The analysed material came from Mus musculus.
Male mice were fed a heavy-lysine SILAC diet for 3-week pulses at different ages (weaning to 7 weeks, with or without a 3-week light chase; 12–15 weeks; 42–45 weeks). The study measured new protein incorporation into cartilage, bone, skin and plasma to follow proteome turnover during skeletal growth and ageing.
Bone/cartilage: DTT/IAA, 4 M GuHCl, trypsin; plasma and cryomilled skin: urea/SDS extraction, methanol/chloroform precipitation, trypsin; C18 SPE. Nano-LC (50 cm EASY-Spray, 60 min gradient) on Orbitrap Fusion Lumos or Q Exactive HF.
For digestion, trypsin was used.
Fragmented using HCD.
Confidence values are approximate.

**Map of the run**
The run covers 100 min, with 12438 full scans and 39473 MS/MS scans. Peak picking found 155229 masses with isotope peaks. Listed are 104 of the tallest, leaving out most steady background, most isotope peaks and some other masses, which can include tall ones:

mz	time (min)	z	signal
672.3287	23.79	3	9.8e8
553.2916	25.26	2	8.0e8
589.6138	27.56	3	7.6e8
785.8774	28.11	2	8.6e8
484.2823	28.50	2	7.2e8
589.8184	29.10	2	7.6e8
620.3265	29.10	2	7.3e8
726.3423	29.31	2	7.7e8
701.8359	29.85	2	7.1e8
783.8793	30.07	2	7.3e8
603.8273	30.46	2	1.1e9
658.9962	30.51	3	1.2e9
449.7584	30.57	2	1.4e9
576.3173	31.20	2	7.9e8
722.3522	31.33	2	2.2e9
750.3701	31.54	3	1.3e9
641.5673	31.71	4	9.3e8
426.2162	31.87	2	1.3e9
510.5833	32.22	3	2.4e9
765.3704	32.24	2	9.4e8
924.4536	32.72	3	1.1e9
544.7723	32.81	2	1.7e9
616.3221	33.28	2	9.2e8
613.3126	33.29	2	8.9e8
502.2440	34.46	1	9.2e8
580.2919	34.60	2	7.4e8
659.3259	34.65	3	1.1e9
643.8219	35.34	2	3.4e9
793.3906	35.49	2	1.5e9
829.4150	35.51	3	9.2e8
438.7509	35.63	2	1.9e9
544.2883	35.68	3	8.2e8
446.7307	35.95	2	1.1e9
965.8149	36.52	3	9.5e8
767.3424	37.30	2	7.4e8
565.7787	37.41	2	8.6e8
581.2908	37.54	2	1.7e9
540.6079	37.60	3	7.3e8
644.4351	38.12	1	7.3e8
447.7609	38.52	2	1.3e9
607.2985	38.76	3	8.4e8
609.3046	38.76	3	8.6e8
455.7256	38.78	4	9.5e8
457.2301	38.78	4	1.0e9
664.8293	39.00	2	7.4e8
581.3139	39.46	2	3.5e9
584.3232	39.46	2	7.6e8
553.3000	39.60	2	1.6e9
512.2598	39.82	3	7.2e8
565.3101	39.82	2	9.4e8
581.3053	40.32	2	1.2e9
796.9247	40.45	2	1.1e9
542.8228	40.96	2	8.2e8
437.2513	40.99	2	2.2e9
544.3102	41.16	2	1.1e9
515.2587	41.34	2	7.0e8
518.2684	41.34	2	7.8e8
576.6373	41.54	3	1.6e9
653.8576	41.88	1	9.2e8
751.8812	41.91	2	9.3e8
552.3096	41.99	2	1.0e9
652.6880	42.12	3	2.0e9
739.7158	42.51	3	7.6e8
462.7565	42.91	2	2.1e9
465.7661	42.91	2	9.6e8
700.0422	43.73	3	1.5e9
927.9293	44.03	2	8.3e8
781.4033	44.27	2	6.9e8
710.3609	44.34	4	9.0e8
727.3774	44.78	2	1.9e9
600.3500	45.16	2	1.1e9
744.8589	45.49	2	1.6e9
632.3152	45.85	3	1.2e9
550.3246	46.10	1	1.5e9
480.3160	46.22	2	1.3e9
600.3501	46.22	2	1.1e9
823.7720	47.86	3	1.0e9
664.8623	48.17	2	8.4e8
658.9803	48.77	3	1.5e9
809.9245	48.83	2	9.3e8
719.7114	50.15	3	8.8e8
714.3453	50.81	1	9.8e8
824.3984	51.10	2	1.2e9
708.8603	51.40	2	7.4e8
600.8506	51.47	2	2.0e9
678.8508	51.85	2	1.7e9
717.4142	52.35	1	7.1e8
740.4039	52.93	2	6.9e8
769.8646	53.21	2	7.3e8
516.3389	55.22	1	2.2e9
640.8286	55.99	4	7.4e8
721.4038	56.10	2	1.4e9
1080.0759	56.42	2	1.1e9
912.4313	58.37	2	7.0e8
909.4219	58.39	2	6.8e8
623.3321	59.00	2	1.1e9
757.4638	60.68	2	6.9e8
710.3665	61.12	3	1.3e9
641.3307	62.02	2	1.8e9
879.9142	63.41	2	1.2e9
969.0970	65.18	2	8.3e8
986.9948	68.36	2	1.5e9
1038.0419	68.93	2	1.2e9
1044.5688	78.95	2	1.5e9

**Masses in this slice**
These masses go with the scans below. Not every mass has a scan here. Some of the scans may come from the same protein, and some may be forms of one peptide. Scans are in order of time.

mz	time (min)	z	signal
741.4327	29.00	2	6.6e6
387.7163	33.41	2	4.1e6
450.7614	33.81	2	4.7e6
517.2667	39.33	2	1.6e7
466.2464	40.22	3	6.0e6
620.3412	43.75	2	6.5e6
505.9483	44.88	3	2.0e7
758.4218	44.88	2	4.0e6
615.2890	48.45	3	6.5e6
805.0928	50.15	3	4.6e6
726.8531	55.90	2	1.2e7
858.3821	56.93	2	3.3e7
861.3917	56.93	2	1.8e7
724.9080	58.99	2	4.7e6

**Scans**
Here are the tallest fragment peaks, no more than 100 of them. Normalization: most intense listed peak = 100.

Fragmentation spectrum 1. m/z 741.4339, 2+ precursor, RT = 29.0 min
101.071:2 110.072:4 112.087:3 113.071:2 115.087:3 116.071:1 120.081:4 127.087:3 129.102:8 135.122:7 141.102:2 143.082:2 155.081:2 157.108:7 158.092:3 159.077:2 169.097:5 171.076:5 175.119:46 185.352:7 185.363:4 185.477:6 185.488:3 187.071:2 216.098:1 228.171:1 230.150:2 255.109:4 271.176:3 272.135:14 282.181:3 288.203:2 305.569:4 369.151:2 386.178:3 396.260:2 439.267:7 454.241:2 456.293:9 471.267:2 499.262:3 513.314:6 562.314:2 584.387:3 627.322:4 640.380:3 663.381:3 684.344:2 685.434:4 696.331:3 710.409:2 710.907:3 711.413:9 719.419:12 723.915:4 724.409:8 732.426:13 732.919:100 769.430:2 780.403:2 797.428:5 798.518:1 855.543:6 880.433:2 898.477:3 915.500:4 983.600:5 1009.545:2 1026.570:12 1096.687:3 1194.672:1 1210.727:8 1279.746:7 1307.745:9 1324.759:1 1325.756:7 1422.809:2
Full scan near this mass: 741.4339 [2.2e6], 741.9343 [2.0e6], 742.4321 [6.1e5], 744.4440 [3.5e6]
Suggested sequence: RDNIQGITKPAIR
Estimated confidence: 99%
From: Histone H4 (H4c1, P62806)
Fragment assignments: Q immonium (101.071) | R-NH3 immonium (112.087) | internal PA-CO (141.102) | y1-H2O (157.108) | y1-NH3 (158.092) | internal PA (169.097) | y1 (175.119) | internal TK (230.150) | b2-NH3 (255.109) | y2-NH3 (271.176) | b2 (272.135) | internal PAI (282.181) | y2 (288.203) | b3-NH3 (369.151) | b3 (386.178) | y4-NH3 (439.267) | y4 (456.293) | a4 (471.267) | b4 (499.262) | b10++ (562.314) | y5 (584.387) | b5 (627.322) | y12++ (663.381) | b6 (684.344) | y6 (685.434) | precursor-H2O++ (732.426) | precursor-NH3++ (732.919) | a7 (769.430) | b7-NH3 (780.403) | b7 (797.428) | y7 (798.518) | y8 (855.543) | b8 (898.477) | y9 (983.600) | b9-NH3 (1009.545) | b9 (1026.570) | y10 (1096.687) | y11 (1210.727) | a12 (1279.746) | b12 (1307.745) | y12 (1325.756)

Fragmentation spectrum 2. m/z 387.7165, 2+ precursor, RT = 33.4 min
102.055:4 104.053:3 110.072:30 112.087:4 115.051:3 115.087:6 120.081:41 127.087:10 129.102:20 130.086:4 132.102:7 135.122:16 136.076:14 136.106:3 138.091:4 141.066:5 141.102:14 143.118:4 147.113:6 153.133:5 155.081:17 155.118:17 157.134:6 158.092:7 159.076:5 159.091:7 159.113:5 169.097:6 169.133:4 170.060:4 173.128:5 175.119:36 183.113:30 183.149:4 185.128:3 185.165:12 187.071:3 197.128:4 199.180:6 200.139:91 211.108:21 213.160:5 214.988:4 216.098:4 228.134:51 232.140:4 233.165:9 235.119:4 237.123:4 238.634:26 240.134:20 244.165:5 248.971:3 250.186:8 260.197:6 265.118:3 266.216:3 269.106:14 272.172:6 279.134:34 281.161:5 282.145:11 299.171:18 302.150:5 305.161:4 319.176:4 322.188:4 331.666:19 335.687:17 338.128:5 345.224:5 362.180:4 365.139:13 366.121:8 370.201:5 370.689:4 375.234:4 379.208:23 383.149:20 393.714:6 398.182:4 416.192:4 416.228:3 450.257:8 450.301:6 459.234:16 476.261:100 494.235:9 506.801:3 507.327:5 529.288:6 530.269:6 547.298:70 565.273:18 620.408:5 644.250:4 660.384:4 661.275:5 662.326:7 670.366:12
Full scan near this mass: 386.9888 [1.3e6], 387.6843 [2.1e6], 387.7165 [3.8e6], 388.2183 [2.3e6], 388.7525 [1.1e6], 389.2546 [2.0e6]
Suggested sequence: NLAPGFR
Estimated confidence: 99%
From: Thrombospondin-4 (Thbs4, Q9Z1T2)
Fragment assignments: R-NH3 immonium (112.087) | F immonium (120.081) | internal PG-CO (127.087) | internal AP-CO (141.102) | internal PG (155.081) | internal LA-CO (157.134) | y1-NH3 (158.092) | internal AP (169.097) | y1 (175.119) | internal LA (185.128) | a2 (200.139) | b2-NH3 (211.108) | b2 (228.134) | y4++ (238.634) | b3-H2O (281.161) | b3-NH3 (282.145) | b3 (299.171) | internal PGF (302.150) | y2-NH3 (305.161) | y2 (322.188) | y3-NH3 (362.180) | y3 (379.208) | y4-NH3 (459.234) | y4 (476.261) | y5-NH3 (530.269) | y5 (547.298) | y6 (660.384)

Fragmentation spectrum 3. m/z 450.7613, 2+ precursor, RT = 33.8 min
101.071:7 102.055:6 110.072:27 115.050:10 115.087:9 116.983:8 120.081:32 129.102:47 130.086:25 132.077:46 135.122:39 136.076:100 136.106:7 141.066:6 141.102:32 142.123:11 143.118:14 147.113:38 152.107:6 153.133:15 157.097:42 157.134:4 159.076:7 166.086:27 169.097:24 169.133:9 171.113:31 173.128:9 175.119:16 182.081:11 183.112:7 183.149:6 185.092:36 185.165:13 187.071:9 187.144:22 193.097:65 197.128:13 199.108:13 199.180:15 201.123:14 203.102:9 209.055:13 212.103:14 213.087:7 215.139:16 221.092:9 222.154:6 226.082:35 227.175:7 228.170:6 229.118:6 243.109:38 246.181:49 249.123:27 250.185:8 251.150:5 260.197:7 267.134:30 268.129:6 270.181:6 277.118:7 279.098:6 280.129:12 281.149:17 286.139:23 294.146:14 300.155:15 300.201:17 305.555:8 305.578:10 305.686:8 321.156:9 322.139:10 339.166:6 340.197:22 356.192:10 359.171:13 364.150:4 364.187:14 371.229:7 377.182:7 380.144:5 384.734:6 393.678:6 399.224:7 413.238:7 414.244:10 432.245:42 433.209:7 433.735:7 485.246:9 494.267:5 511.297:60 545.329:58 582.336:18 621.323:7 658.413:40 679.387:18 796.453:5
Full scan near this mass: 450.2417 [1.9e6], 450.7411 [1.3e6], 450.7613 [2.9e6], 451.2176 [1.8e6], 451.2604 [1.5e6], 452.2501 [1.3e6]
Suggested sequence: NQLLGEVK
Estimated confidence: 98%
From: Thrombospondin-4 (Thbs4, Q9Z1T2)
Fragment assignments: Q immonium (101.071) | E immonium (102.055) | y1-H2O (129.102) | y1-NH3 (130.086) | y1 (147.113) | b2-NH3 (226.082) | y2-H2O (228.170) | b2 (243.109) | y2 (246.181) | internal GEV-H2O (268.129) | internal GEV (286.139) | internal LGE (300.155) | b3-NH3 (339.166) | b3 (356.192) | y7-H2O++ (384.734) | internal LGEV (399.224) | internal LLGE (413.238) | y4 (432.245) | y5 (545.329) | y6 (658.413)

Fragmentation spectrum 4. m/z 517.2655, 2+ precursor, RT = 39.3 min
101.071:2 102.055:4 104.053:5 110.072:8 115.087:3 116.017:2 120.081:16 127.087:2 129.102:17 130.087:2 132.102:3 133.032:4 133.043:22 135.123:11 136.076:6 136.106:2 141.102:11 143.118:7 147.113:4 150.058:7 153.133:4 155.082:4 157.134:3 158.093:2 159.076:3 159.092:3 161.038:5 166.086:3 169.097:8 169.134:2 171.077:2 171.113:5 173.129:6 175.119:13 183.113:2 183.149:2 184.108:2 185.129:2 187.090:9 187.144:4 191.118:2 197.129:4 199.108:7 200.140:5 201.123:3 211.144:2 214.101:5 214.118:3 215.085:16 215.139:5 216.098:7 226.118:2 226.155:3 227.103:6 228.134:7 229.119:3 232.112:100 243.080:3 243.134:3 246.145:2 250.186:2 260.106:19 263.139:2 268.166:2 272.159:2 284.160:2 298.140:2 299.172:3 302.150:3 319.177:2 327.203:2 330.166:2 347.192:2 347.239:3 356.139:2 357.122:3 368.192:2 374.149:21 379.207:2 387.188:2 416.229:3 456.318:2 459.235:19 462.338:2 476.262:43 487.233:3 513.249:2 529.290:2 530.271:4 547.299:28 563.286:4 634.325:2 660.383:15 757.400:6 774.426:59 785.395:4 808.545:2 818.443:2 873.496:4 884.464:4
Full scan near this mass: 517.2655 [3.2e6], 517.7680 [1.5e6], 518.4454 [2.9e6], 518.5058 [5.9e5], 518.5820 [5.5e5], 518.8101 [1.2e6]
Compared with scan 2, this peptide measures about 259.10 Da heavier. The peaks in common include that scan's y1, y3, y4, y5 and y6. Moved by the same mass: that scan's b2 to 487.233 (b4 here).
Suggested sequence: C[Carbamidomethyl]VNLAPGFR
Estimated confidence: 99%
From: Thrombospondin-4 (Thbs4, Q9Z1T2)
Fragment assignments: F immonium (120.081) | internal PG-CO (127.087) | a1 (133.043) | internal AP-CO (141.102) | internal PG (155.082) | internal LA-CO (157.134) | y1-NH3 (158.093) | internal AP (169.097) | y1 (175.119) | internal LA (185.129) | internal NL-CO (200.140) | internal VN (214.118) | internal APG (226.118) | internal NL (228.134) | a2 (232.112) | b2 (260.106) | internal NLA (299.172) | internal PGF (302.150) | internal VNL (327.203) | b3-H2O (356.139) | b3-NH3 (357.122) | b3 (374.149) | y3 (379.207) | y4-NH3 (459.235) | y4 (476.262) | b4 (487.233) | y5-NH3 (530.271) | y5 (547.299) | y6 (660.383) | y7-NH3 (757.400) | y7 (774.426) | y8 (873.496)

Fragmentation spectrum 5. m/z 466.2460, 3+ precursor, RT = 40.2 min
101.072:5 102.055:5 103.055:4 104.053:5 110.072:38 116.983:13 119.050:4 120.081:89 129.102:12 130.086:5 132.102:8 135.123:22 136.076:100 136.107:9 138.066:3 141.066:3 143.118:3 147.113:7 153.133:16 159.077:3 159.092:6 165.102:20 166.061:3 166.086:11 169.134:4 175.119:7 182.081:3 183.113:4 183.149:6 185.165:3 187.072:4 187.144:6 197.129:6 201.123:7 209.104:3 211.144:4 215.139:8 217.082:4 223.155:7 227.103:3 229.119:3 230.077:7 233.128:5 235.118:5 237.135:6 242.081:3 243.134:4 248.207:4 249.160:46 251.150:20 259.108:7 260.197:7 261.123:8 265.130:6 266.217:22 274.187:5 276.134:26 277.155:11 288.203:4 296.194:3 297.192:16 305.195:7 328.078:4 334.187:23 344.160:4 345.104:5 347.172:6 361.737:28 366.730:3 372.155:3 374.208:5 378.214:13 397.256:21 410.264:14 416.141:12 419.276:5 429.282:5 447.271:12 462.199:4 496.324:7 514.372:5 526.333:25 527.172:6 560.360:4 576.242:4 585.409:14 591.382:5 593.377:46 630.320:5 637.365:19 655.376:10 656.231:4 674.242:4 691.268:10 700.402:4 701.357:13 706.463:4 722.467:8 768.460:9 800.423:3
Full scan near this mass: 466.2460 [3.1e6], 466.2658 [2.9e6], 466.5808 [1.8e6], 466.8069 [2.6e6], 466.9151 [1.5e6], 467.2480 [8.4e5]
Suggested sequence: FQADNDLPVHLK
Estimated confidence: 99%
From: Cytochrome c oxidase subunit 7A1, mitochondrial (Cox7a1, P56392)
Fragment assignments: Q immonium (101.072) | H immonium (110.072) | F immonium (120.081) | y1-H2O (129.102) | y1-NH3 (130.086) | y1 (147.113) | b2-NH3 (259.108) | y2 (260.197) | b2 (276.134) | y5++ (297.192) | internal PVH (334.187) | internal DND (345.104) | b3 (347.172) | y3 (397.256) | internal ADND (416.141) | internal LPVH (447.271) | b4 (462.199) | y4 (496.324) | b5 (576.242) | y5 (593.377) | b6-NH3 (674.242) | b6 (691.268) | y6 (706.463)

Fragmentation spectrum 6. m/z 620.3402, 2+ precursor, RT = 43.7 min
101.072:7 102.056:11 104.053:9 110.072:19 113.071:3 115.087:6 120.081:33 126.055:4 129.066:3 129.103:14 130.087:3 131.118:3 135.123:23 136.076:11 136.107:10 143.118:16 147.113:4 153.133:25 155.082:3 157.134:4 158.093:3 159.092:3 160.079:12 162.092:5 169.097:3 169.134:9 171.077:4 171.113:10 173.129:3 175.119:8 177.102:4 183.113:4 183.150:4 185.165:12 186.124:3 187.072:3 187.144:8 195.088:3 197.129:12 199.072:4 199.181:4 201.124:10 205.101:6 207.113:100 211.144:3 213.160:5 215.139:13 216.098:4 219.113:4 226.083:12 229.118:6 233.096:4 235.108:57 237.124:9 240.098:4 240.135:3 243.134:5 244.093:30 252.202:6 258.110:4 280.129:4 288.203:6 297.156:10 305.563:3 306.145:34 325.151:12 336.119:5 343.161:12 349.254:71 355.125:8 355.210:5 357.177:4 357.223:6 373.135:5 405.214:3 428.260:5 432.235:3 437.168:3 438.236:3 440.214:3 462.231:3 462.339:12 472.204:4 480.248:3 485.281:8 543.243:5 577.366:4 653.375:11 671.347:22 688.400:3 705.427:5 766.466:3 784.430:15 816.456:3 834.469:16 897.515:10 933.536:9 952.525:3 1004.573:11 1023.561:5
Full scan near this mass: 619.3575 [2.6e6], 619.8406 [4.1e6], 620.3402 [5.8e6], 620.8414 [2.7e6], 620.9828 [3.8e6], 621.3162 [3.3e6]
Suggested sequence: ENVLIGEGAGFK[Label:13C(6)]
Estimated confidence: 99%
From: Medium-chain specific acyl-CoA dehydrogenase, mitochondrial (Acadm, P45952)
Fragment assignments: a1 (102.056) | F immonium (120.081) | y1-H2O (135.123) | y1-NH3 (136.107) | y1 (153.133) | a2 (216.098) | b2-H2O (226.083) | internal EGA-H2O (240.098) | b2 (244.093) | internal EGA (258.110) | b3-H2O (325.151) | b3 (343.161) | internal IGEG (357.177) | y3 (357.223) | y4 (428.260) | b4-H2O (438.236) | y5 (485.281) | y7 (671.347) | y8 (784.430) | y9 (897.515)

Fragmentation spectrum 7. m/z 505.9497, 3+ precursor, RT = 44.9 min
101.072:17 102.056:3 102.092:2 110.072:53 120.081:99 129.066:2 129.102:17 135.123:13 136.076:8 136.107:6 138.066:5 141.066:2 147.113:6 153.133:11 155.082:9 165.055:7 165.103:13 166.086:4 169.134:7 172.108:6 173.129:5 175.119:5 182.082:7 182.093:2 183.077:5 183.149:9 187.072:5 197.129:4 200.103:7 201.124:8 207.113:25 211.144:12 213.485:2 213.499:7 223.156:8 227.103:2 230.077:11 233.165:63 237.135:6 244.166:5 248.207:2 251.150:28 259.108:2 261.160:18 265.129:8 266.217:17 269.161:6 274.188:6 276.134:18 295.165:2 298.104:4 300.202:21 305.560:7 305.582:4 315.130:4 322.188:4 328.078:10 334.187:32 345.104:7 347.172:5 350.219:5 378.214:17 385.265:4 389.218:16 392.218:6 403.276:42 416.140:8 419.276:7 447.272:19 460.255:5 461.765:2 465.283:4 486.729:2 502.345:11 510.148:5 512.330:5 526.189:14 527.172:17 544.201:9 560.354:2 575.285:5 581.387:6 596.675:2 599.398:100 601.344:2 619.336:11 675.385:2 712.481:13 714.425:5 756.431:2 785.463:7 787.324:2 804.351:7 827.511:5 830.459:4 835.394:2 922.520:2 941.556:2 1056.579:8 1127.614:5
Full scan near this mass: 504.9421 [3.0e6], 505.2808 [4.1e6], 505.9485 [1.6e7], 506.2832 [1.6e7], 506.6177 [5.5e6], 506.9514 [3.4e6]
Suggested sequence: LFQADNDLPVHLK[Label:13C(6)]
Estimated confidence: 99%
From: Cytochrome c oxidase subunit 7A1, mitochondrial (Cox7a1, P56392)
Fragment assignments: Q immonium (101.072) | H immonium (110.072) | F immonium (120.081) | y1-H2O (135.123) | y1-NH3 (136.107) | y1 (153.133) | internal PV-CO (169.134) | internal QA-CO (172.108) | internal LP-CO (183.149) | internal AD (187.072) | internal PV (197.129) | internal QA (200.103) | internal LP (211.144) | internal HL-CO (223.156) | internal DN (230.077) | a2 (233.165) | internal VH (237.135) | y2-H2O (248.207) | internal HL (251.150) | b2 (261.160) | y2 (266.217) | internal FQ (276.134) | y5++ (300.202) | internal QAD (315.130) | internal PVH (334.187) | internal DND (345.104) | internal FQA (347.172) | internal VHL (350.219) | y3-H2O (385.265) | b3 (389.218) | y3 (403.276) | internal ADND (416.140) | internal LPVH (447.272) | b4 (460.255) | y4 (502.345) | b5 (575.285) | y5 (599.398) | y11-H2O++ (619.336) | y6 (712.481) | b7-NH3 (787.324) | b7 (804.351) | y7 (827.511) | y8 (941.556) | y9 (1056.579) | y10 (1127.614)

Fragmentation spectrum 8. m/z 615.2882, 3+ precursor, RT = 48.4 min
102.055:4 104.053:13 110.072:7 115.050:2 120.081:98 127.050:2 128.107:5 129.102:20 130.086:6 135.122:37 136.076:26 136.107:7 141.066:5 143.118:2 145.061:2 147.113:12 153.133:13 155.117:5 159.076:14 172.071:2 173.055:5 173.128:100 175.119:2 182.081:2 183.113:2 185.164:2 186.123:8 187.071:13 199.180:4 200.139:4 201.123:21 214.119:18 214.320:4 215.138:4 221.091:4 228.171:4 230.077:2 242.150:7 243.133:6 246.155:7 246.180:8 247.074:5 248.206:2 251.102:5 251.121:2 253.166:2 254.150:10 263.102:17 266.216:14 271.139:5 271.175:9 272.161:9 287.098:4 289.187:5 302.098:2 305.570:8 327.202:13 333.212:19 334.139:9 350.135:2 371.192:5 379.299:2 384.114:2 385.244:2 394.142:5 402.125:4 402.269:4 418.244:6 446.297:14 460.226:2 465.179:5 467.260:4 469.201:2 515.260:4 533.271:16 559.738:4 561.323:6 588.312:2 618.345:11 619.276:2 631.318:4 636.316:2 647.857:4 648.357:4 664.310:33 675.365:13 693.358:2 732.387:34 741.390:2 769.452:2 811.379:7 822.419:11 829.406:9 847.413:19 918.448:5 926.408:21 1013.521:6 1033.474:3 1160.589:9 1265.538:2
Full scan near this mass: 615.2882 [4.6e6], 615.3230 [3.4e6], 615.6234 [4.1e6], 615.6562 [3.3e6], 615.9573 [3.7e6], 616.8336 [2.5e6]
Suggested sequence: KAAFDMFDADGGGDISVK
Estimated confidence: 99%
From: Troponin C, skeletal muscle (Tnnc2, P20801)
Fragment assignments: M immonium (104.053) | internal GG (115.050) | F immonium (120.081) | y1-H2O (129.102) | y1-NH3 (130.086) | internal DG-CO (145.061) | y1 (147.113) | internal DA-CO (159.076) | internal GGG (172.071) | internal DG (173.055) | internal IS-CO (173.128) | b2-NH3 (183.113) | internal DA (187.071) | b2 (200.139) | internal IS (201.123) | y4-NH3++ (215.138) | y2-H2O (228.171) | internal DGG (230.077) | y2 (246.180) | internal DM (247.074) | b3-H2O (253.166) | b3-NH3 (254.150) | internal FD (263.102) | b3 (271.175) | y5-H2O++ (272.161) | internal DGGG (287.098) | internal DAD (302.098) | y3 (333.212) | internal AFD (334.139) | internal FDM (394.142) | b4 (418.244) | y4 (446.297) | internal AFDM (465.179) | b5-H2O (515.260) | b5 (533.271) | y5 (561.323) | y6 (618.345) | a6 (636.316) | b6 (664.310) | y7 (675.365) | y8 (732.387) | b7 (811.379) | y9-H2O (829.406) | y9 (847.413) | y10 (918.448) | b8 (926.408) | y11 (1033.474)

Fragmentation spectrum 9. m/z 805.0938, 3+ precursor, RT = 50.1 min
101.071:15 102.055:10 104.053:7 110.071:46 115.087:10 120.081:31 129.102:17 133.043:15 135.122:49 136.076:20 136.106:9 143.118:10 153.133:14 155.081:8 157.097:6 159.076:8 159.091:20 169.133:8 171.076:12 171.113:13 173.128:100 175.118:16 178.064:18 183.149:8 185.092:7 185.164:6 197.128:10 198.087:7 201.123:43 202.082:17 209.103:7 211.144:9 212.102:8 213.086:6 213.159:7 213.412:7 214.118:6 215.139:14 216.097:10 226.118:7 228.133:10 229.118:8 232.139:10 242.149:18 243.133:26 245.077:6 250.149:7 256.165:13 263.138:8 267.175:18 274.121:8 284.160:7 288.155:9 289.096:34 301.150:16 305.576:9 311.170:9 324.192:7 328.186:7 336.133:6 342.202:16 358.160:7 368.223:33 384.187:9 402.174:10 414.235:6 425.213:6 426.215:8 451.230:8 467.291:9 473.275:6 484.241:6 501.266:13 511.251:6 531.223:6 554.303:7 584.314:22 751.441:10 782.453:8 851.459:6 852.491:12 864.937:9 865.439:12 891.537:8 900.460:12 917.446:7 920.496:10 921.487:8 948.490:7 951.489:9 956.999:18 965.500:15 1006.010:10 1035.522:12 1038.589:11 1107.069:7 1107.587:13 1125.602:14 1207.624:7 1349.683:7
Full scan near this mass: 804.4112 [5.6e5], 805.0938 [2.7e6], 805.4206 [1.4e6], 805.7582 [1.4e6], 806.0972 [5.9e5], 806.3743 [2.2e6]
Suggested sequence: SLSNVIAHEISHSWTGNLVTNK[Label:13C(6)]
Estimated confidence: 99%
From: Leukotriene A-4 hydrolase (Lta4h, P24527)
Fragment assignments: E immonium (102.055) | H immonium (110.071) | y1-H2O (135.122) | y1-NH3 (136.106) | y1 (153.133) | W immonium (159.091) | a2 (173.128) | b2 (201.123) | y2-NH3 (250.149) | y2 (267.175) | b3 (288.155) | internal SNV (301.150) | y3 (368.223) | b4-H2O (384.187) | internal LSNV (414.235) | internal ISHS (425.213) | internal IAHE (451.230) | y4 (467.291) | a5 (473.275) | b5-NH3 (484.241) | b5 (501.266) | y10-H2O++ (554.303) | y7 (751.441) | y8 (852.491) | y15++ (864.937) | y15++ isotope (865.439) | y16++ (900.460) | b17++ (917.446) | y17-NH3++ (948.490) | b9 (951.489) | y17++ (956.999) | y20++ (1107.069) | y10-H2O (1107.587) | y10 (1125.602) | y12 (1349.683)

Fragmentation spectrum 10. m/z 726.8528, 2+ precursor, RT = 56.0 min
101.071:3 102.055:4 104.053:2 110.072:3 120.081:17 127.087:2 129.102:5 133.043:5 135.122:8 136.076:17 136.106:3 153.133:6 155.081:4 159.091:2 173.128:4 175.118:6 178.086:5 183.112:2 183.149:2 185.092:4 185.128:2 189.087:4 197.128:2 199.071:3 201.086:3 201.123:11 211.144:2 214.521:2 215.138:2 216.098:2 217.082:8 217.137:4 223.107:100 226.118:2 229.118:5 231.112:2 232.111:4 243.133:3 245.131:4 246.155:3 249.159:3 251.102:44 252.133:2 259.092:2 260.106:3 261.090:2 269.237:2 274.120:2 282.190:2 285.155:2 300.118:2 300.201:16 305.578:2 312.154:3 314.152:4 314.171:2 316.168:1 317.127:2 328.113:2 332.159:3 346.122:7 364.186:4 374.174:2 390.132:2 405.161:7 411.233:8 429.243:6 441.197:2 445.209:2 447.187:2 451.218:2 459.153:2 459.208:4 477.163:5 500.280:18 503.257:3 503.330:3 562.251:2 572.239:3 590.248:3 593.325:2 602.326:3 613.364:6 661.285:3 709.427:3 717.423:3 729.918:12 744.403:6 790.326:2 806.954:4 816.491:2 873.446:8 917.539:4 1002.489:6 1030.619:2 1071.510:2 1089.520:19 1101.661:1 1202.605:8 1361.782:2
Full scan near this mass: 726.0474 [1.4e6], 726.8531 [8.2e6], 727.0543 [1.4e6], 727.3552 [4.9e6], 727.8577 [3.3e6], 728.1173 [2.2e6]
Suggested sequence: SYLSEEMIAEFK[Label:13C(6)]
Estimated confidence: 99%
From: Troponin C, skeletal muscle (Tnnc2, P20801)
Fragment assignments: E immonium (102.055) | M immonium (104.053) | F immonium (120.081) | y1-H2O (135.122) | Y immonium (136.076) | y1-NH3 (136.106) | y1 (153.133) | internal LS-CO (173.128) | internal LS-H2O (183.112) | internal IA (185.128) | internal SE-CO (189.087) | internal SE-H2O (199.071) | internal AE (201.086) | internal LS (201.123) | internal SE (217.082) | internal MI-CO (217.137) | a2 (223.107) | internal MI (245.131) | b2 (251.102) | internal EE (259.092) | internal EM (261.090) | y2-H2O (282.190) | y2 (300.201) | internal IAE (314.171) | internal MIA (316.168) | internal SEE-H2O (328.113) | internal SEE (346.122) | b3 (364.186) | internal EMI (374.174) | internal EEM (390.132) | y3-H2O (411.233) | y3 (429.243) | internal EMIA (445.209) | b4 (451.218) | internal LSEE (459.208) | internal SEEM (477.163) | y4 (500.280) | b5-H2O (562.251) | y5 (613.364) | y6 (744.403) | y7 (873.446) | y8 (1002.489) | y9-H2O (1071.510) | y9 (1089.520) | y10 (1202.605)

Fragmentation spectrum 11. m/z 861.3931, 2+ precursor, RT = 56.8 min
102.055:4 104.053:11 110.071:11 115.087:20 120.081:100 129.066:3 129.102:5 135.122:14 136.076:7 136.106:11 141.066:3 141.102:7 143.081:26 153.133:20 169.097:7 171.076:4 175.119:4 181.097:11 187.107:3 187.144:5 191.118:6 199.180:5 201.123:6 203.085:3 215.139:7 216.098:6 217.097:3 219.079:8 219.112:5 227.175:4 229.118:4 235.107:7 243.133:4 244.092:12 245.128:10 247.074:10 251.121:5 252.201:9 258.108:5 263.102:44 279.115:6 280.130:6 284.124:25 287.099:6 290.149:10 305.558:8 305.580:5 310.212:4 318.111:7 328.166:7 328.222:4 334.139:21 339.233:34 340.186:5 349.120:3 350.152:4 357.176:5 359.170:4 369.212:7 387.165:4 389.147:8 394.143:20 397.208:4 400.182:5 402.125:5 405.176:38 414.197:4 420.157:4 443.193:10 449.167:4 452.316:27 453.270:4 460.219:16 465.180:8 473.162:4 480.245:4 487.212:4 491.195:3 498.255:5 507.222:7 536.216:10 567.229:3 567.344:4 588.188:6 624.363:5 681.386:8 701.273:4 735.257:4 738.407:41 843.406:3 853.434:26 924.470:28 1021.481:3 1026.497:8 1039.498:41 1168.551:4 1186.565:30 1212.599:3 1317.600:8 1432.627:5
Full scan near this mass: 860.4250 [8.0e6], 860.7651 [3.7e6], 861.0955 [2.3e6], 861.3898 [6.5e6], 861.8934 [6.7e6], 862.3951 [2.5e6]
Suggested sequence: AAFDMFDADGGGDISVK[Label:13C(6)]
Estimated confidence: 99%
From: Troponin C, skeletal muscle (Tnnc2, P20801)
Fragment assignments: M immonium (104.053) | a2 (115.087) | F immonium (120.081) | y1-H2O (135.122) | y1-NH3 (136.106) | b2 (143.081) | y1 (153.133) | internal SV-H2O (169.097) | internal SV (187.107) | internal AF-CO (191.118) | internal IS (201.123) | internal DM-CO (219.079) | internal AF (219.112) | internal DI (229.118) | internal FD-CO (235.107) | internal ADG (244.092) | internal DM (247.074) | internal MF-CO (251.121) | y2 (252.201) | internal FD (263.102) | internal MF (279.115) | internal DGGG (287.099) | b3 (290.149) | internal AFD (334.139) | y3 (339.233) | b4-H2O (387.165) | internal FDM (394.143) | b4 (405.176) | internal FDAD (449.167) | y4 (452.316) | internal AFDM (465.180) | b5 (536.216) | y5 (567.344) | y6 (624.363) | y7 (681.386) | y8 (738.407) | y9 (853.434) | y10 (924.470) | y11-H2O (1021.481) | y11 (1039.498) | y12-H2O (1168.551) | y12 (1186.565) | y13 (1317.600) | y14 (1432.627)

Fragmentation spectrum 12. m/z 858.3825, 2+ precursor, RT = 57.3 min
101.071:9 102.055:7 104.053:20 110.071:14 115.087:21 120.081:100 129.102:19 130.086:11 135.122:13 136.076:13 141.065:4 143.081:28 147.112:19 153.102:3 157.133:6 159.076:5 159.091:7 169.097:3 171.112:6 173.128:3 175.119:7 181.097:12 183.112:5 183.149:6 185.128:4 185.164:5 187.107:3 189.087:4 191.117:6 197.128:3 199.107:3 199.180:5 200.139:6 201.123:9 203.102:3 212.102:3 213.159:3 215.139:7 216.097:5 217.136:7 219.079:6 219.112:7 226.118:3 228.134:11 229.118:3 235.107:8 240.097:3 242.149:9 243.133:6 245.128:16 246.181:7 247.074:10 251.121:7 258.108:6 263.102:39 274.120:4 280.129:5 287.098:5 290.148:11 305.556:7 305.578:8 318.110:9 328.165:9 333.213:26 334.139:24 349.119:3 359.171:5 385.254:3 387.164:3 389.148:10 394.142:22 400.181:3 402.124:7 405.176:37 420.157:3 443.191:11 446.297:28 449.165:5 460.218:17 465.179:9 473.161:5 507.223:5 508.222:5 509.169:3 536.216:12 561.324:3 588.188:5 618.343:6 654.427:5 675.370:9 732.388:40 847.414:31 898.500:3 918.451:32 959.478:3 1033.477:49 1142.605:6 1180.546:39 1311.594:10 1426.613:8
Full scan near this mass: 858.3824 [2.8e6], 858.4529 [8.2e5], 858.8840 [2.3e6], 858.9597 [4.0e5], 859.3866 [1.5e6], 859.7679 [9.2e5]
Against scan 11, the neutral mass is about 6.02 Da lighter. Shared peaks include that scan's b2, b3, b4 and b5. Shifted by that mass: that scan's y1 to 147.112, y2 to 246.181, y3 to 333.213, y4 to 446.297, y5 to 561.324.
Suggested sequence: AAFDMFDADGGGDISVK
Estimated confidence: 99%
From: Troponin C, skeletal muscle (Tnnc2, P20801)
Fragment assignments: M immonium (104.053) | a2 (115.087) | F immonium (120.081) | y1-H2O (129.102) | y1-NH3 (130.086) | b2 (143.081) | y1 (147.112) | internal SV-H2O (169.097) | internal IS-CO (173.128) | internal IS-H2O (183.112) | internal SV (187.107) | internal AF-CO (191.117) | internal IS (201.123) | internal DM-CO (219.079) | internal AF (219.112) | internal DI (229.118) | internal FD-CO (235.107) | y2 (246.181) | internal DM (247.074) | internal FD (263.102) | internal DGGG (287.098) | b3 (290.148) | y3 (333.213) | internal AFD (334.139) | b4-H2O (387.164) | internal FDM (394.142) | b4 (405.176) | y4 (446.297) | internal FDAD (449.165) | internal AFDM (465.179) | a5 (508.222) | internal DMFD (509.169) | b5 (536.216) | y5 (561.324) | y6 (618.343) | y7 (675.370) | y8 (732.388) | y9 (847.414) | y10 (918.451) | y11 (1033.477) | y12 (1180.546) | y13 (1311.594) | y14 (1426.613)

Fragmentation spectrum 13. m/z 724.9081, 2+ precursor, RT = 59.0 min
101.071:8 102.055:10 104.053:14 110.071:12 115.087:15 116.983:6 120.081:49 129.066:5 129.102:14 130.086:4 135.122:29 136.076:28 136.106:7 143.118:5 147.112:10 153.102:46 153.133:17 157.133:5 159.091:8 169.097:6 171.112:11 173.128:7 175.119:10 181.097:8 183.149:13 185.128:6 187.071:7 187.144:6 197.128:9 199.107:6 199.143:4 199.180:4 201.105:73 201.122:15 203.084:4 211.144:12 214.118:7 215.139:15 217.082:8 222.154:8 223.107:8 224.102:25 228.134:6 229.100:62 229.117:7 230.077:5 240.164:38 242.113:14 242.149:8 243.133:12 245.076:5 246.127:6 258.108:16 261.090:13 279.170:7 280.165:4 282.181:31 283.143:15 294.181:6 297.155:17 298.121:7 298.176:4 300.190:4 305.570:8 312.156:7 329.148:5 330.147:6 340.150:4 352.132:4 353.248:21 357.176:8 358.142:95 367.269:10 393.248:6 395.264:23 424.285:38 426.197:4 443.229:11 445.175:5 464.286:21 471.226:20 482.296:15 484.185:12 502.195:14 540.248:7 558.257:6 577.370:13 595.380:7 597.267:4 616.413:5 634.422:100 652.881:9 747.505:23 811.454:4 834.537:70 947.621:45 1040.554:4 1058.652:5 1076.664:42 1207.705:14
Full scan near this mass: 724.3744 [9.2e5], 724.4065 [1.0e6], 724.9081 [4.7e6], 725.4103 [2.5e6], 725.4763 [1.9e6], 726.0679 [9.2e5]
Suggested sequence: GSPMEISLPIALSK[Label:13C(6)]
Estimated confidence: 99%
From: Leukotriene A-4 hydrolase (Lta4h, P24527)
Fragment assignments: E immonium (102.055) | M immonium (104.053) | y1-H2O (135.122) | y1-NH3 (136.106) | y1 (153.133) | a3 (214.118) | y2-H2O (222.154) | b3-H2O (224.102) | y2 (240.164) | b3 (242.113) | internal SLP-H2O (280.165) | internal PIA (282.181) | internal SLP (298.176) | y3 (353.248) | internal PME (358.142) | internal LPIA (395.264) | y4 (424.285) | internal SPME (445.175) | internal PMEI (471.226) | internal PIALS (482.296) | b5-H2O (484.185) | b5 (502.195) | internal PMEIS (558.257) | b6-H2O (597.267) | y6-H2O (616.413) | y6 (634.422) | y12++ (652.881) | y7 (747.505) | y8 (834.537) | y9 (947.621) | y10-H2O (1058.652) | y10 (1076.664) | y11 (1207.705)

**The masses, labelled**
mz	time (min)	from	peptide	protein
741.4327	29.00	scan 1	RDNIQGITKPAIR	H4c1
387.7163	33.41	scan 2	NLAPGFR	Thbs4
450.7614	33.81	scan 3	NQLLGEVK	Thbs4
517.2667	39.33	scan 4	C[Carbamidomethyl]VNLAPGFR	Thbs4
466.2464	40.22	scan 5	FQADNDLPVHLK	Cox7a1
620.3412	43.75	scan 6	ENVLIGEGAGFK[Label:13C(6)]	Acadm
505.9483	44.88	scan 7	LFQADNDLPVHLK[Label:13C(6)]	Cox7a1
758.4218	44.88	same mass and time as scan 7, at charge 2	LFQADNDLPVHLK[Label:13C(6)]	Cox7a1
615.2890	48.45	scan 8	KAAFDMFDADGGGDISVK	Tnnc2
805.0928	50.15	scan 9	SLSNVIAHEISHSWTGNLVTNK[Label:13C(6)]	Lta4h
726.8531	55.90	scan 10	SYLSEEMIAEFK[Label:13C(6)]	Tnnc2
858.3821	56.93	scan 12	AAFDMFDADGGGDISVK	Tnnc2
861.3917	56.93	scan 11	AAFDMFDADGGGDISVK[Label:13C(6)]	Tnnc2
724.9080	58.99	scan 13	GSPMEISLPIALSK[Label:13C(6)]	Lta4h

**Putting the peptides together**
- Scans 2, 3 and 4: 3 peptides of Thrombospondin-4 (Thbs4, Q9Z1T2). These scans cover residues 233-240 and 343-351 of its 963 residues.
- Scans 5 and 7: 2 peptides of Cytochrome c oxidase subunit 7A1, mitochondrial (Cox7a1, P56392). These scans cover residues 32-44 of its 80 residues.
- Scans 8, 10, 11 and 12: 3 peptides of Troponin C, skeletal muscle (Tnnc2, P20801). These scans cover residues 10-38 of its 160 residues.
- Scans 9 and 13: 2 peptides of Leukotriene A-4 hydrolase (Lta4h, P24527). These scans cover residues 84-97 and 289-310 of its 611 residues.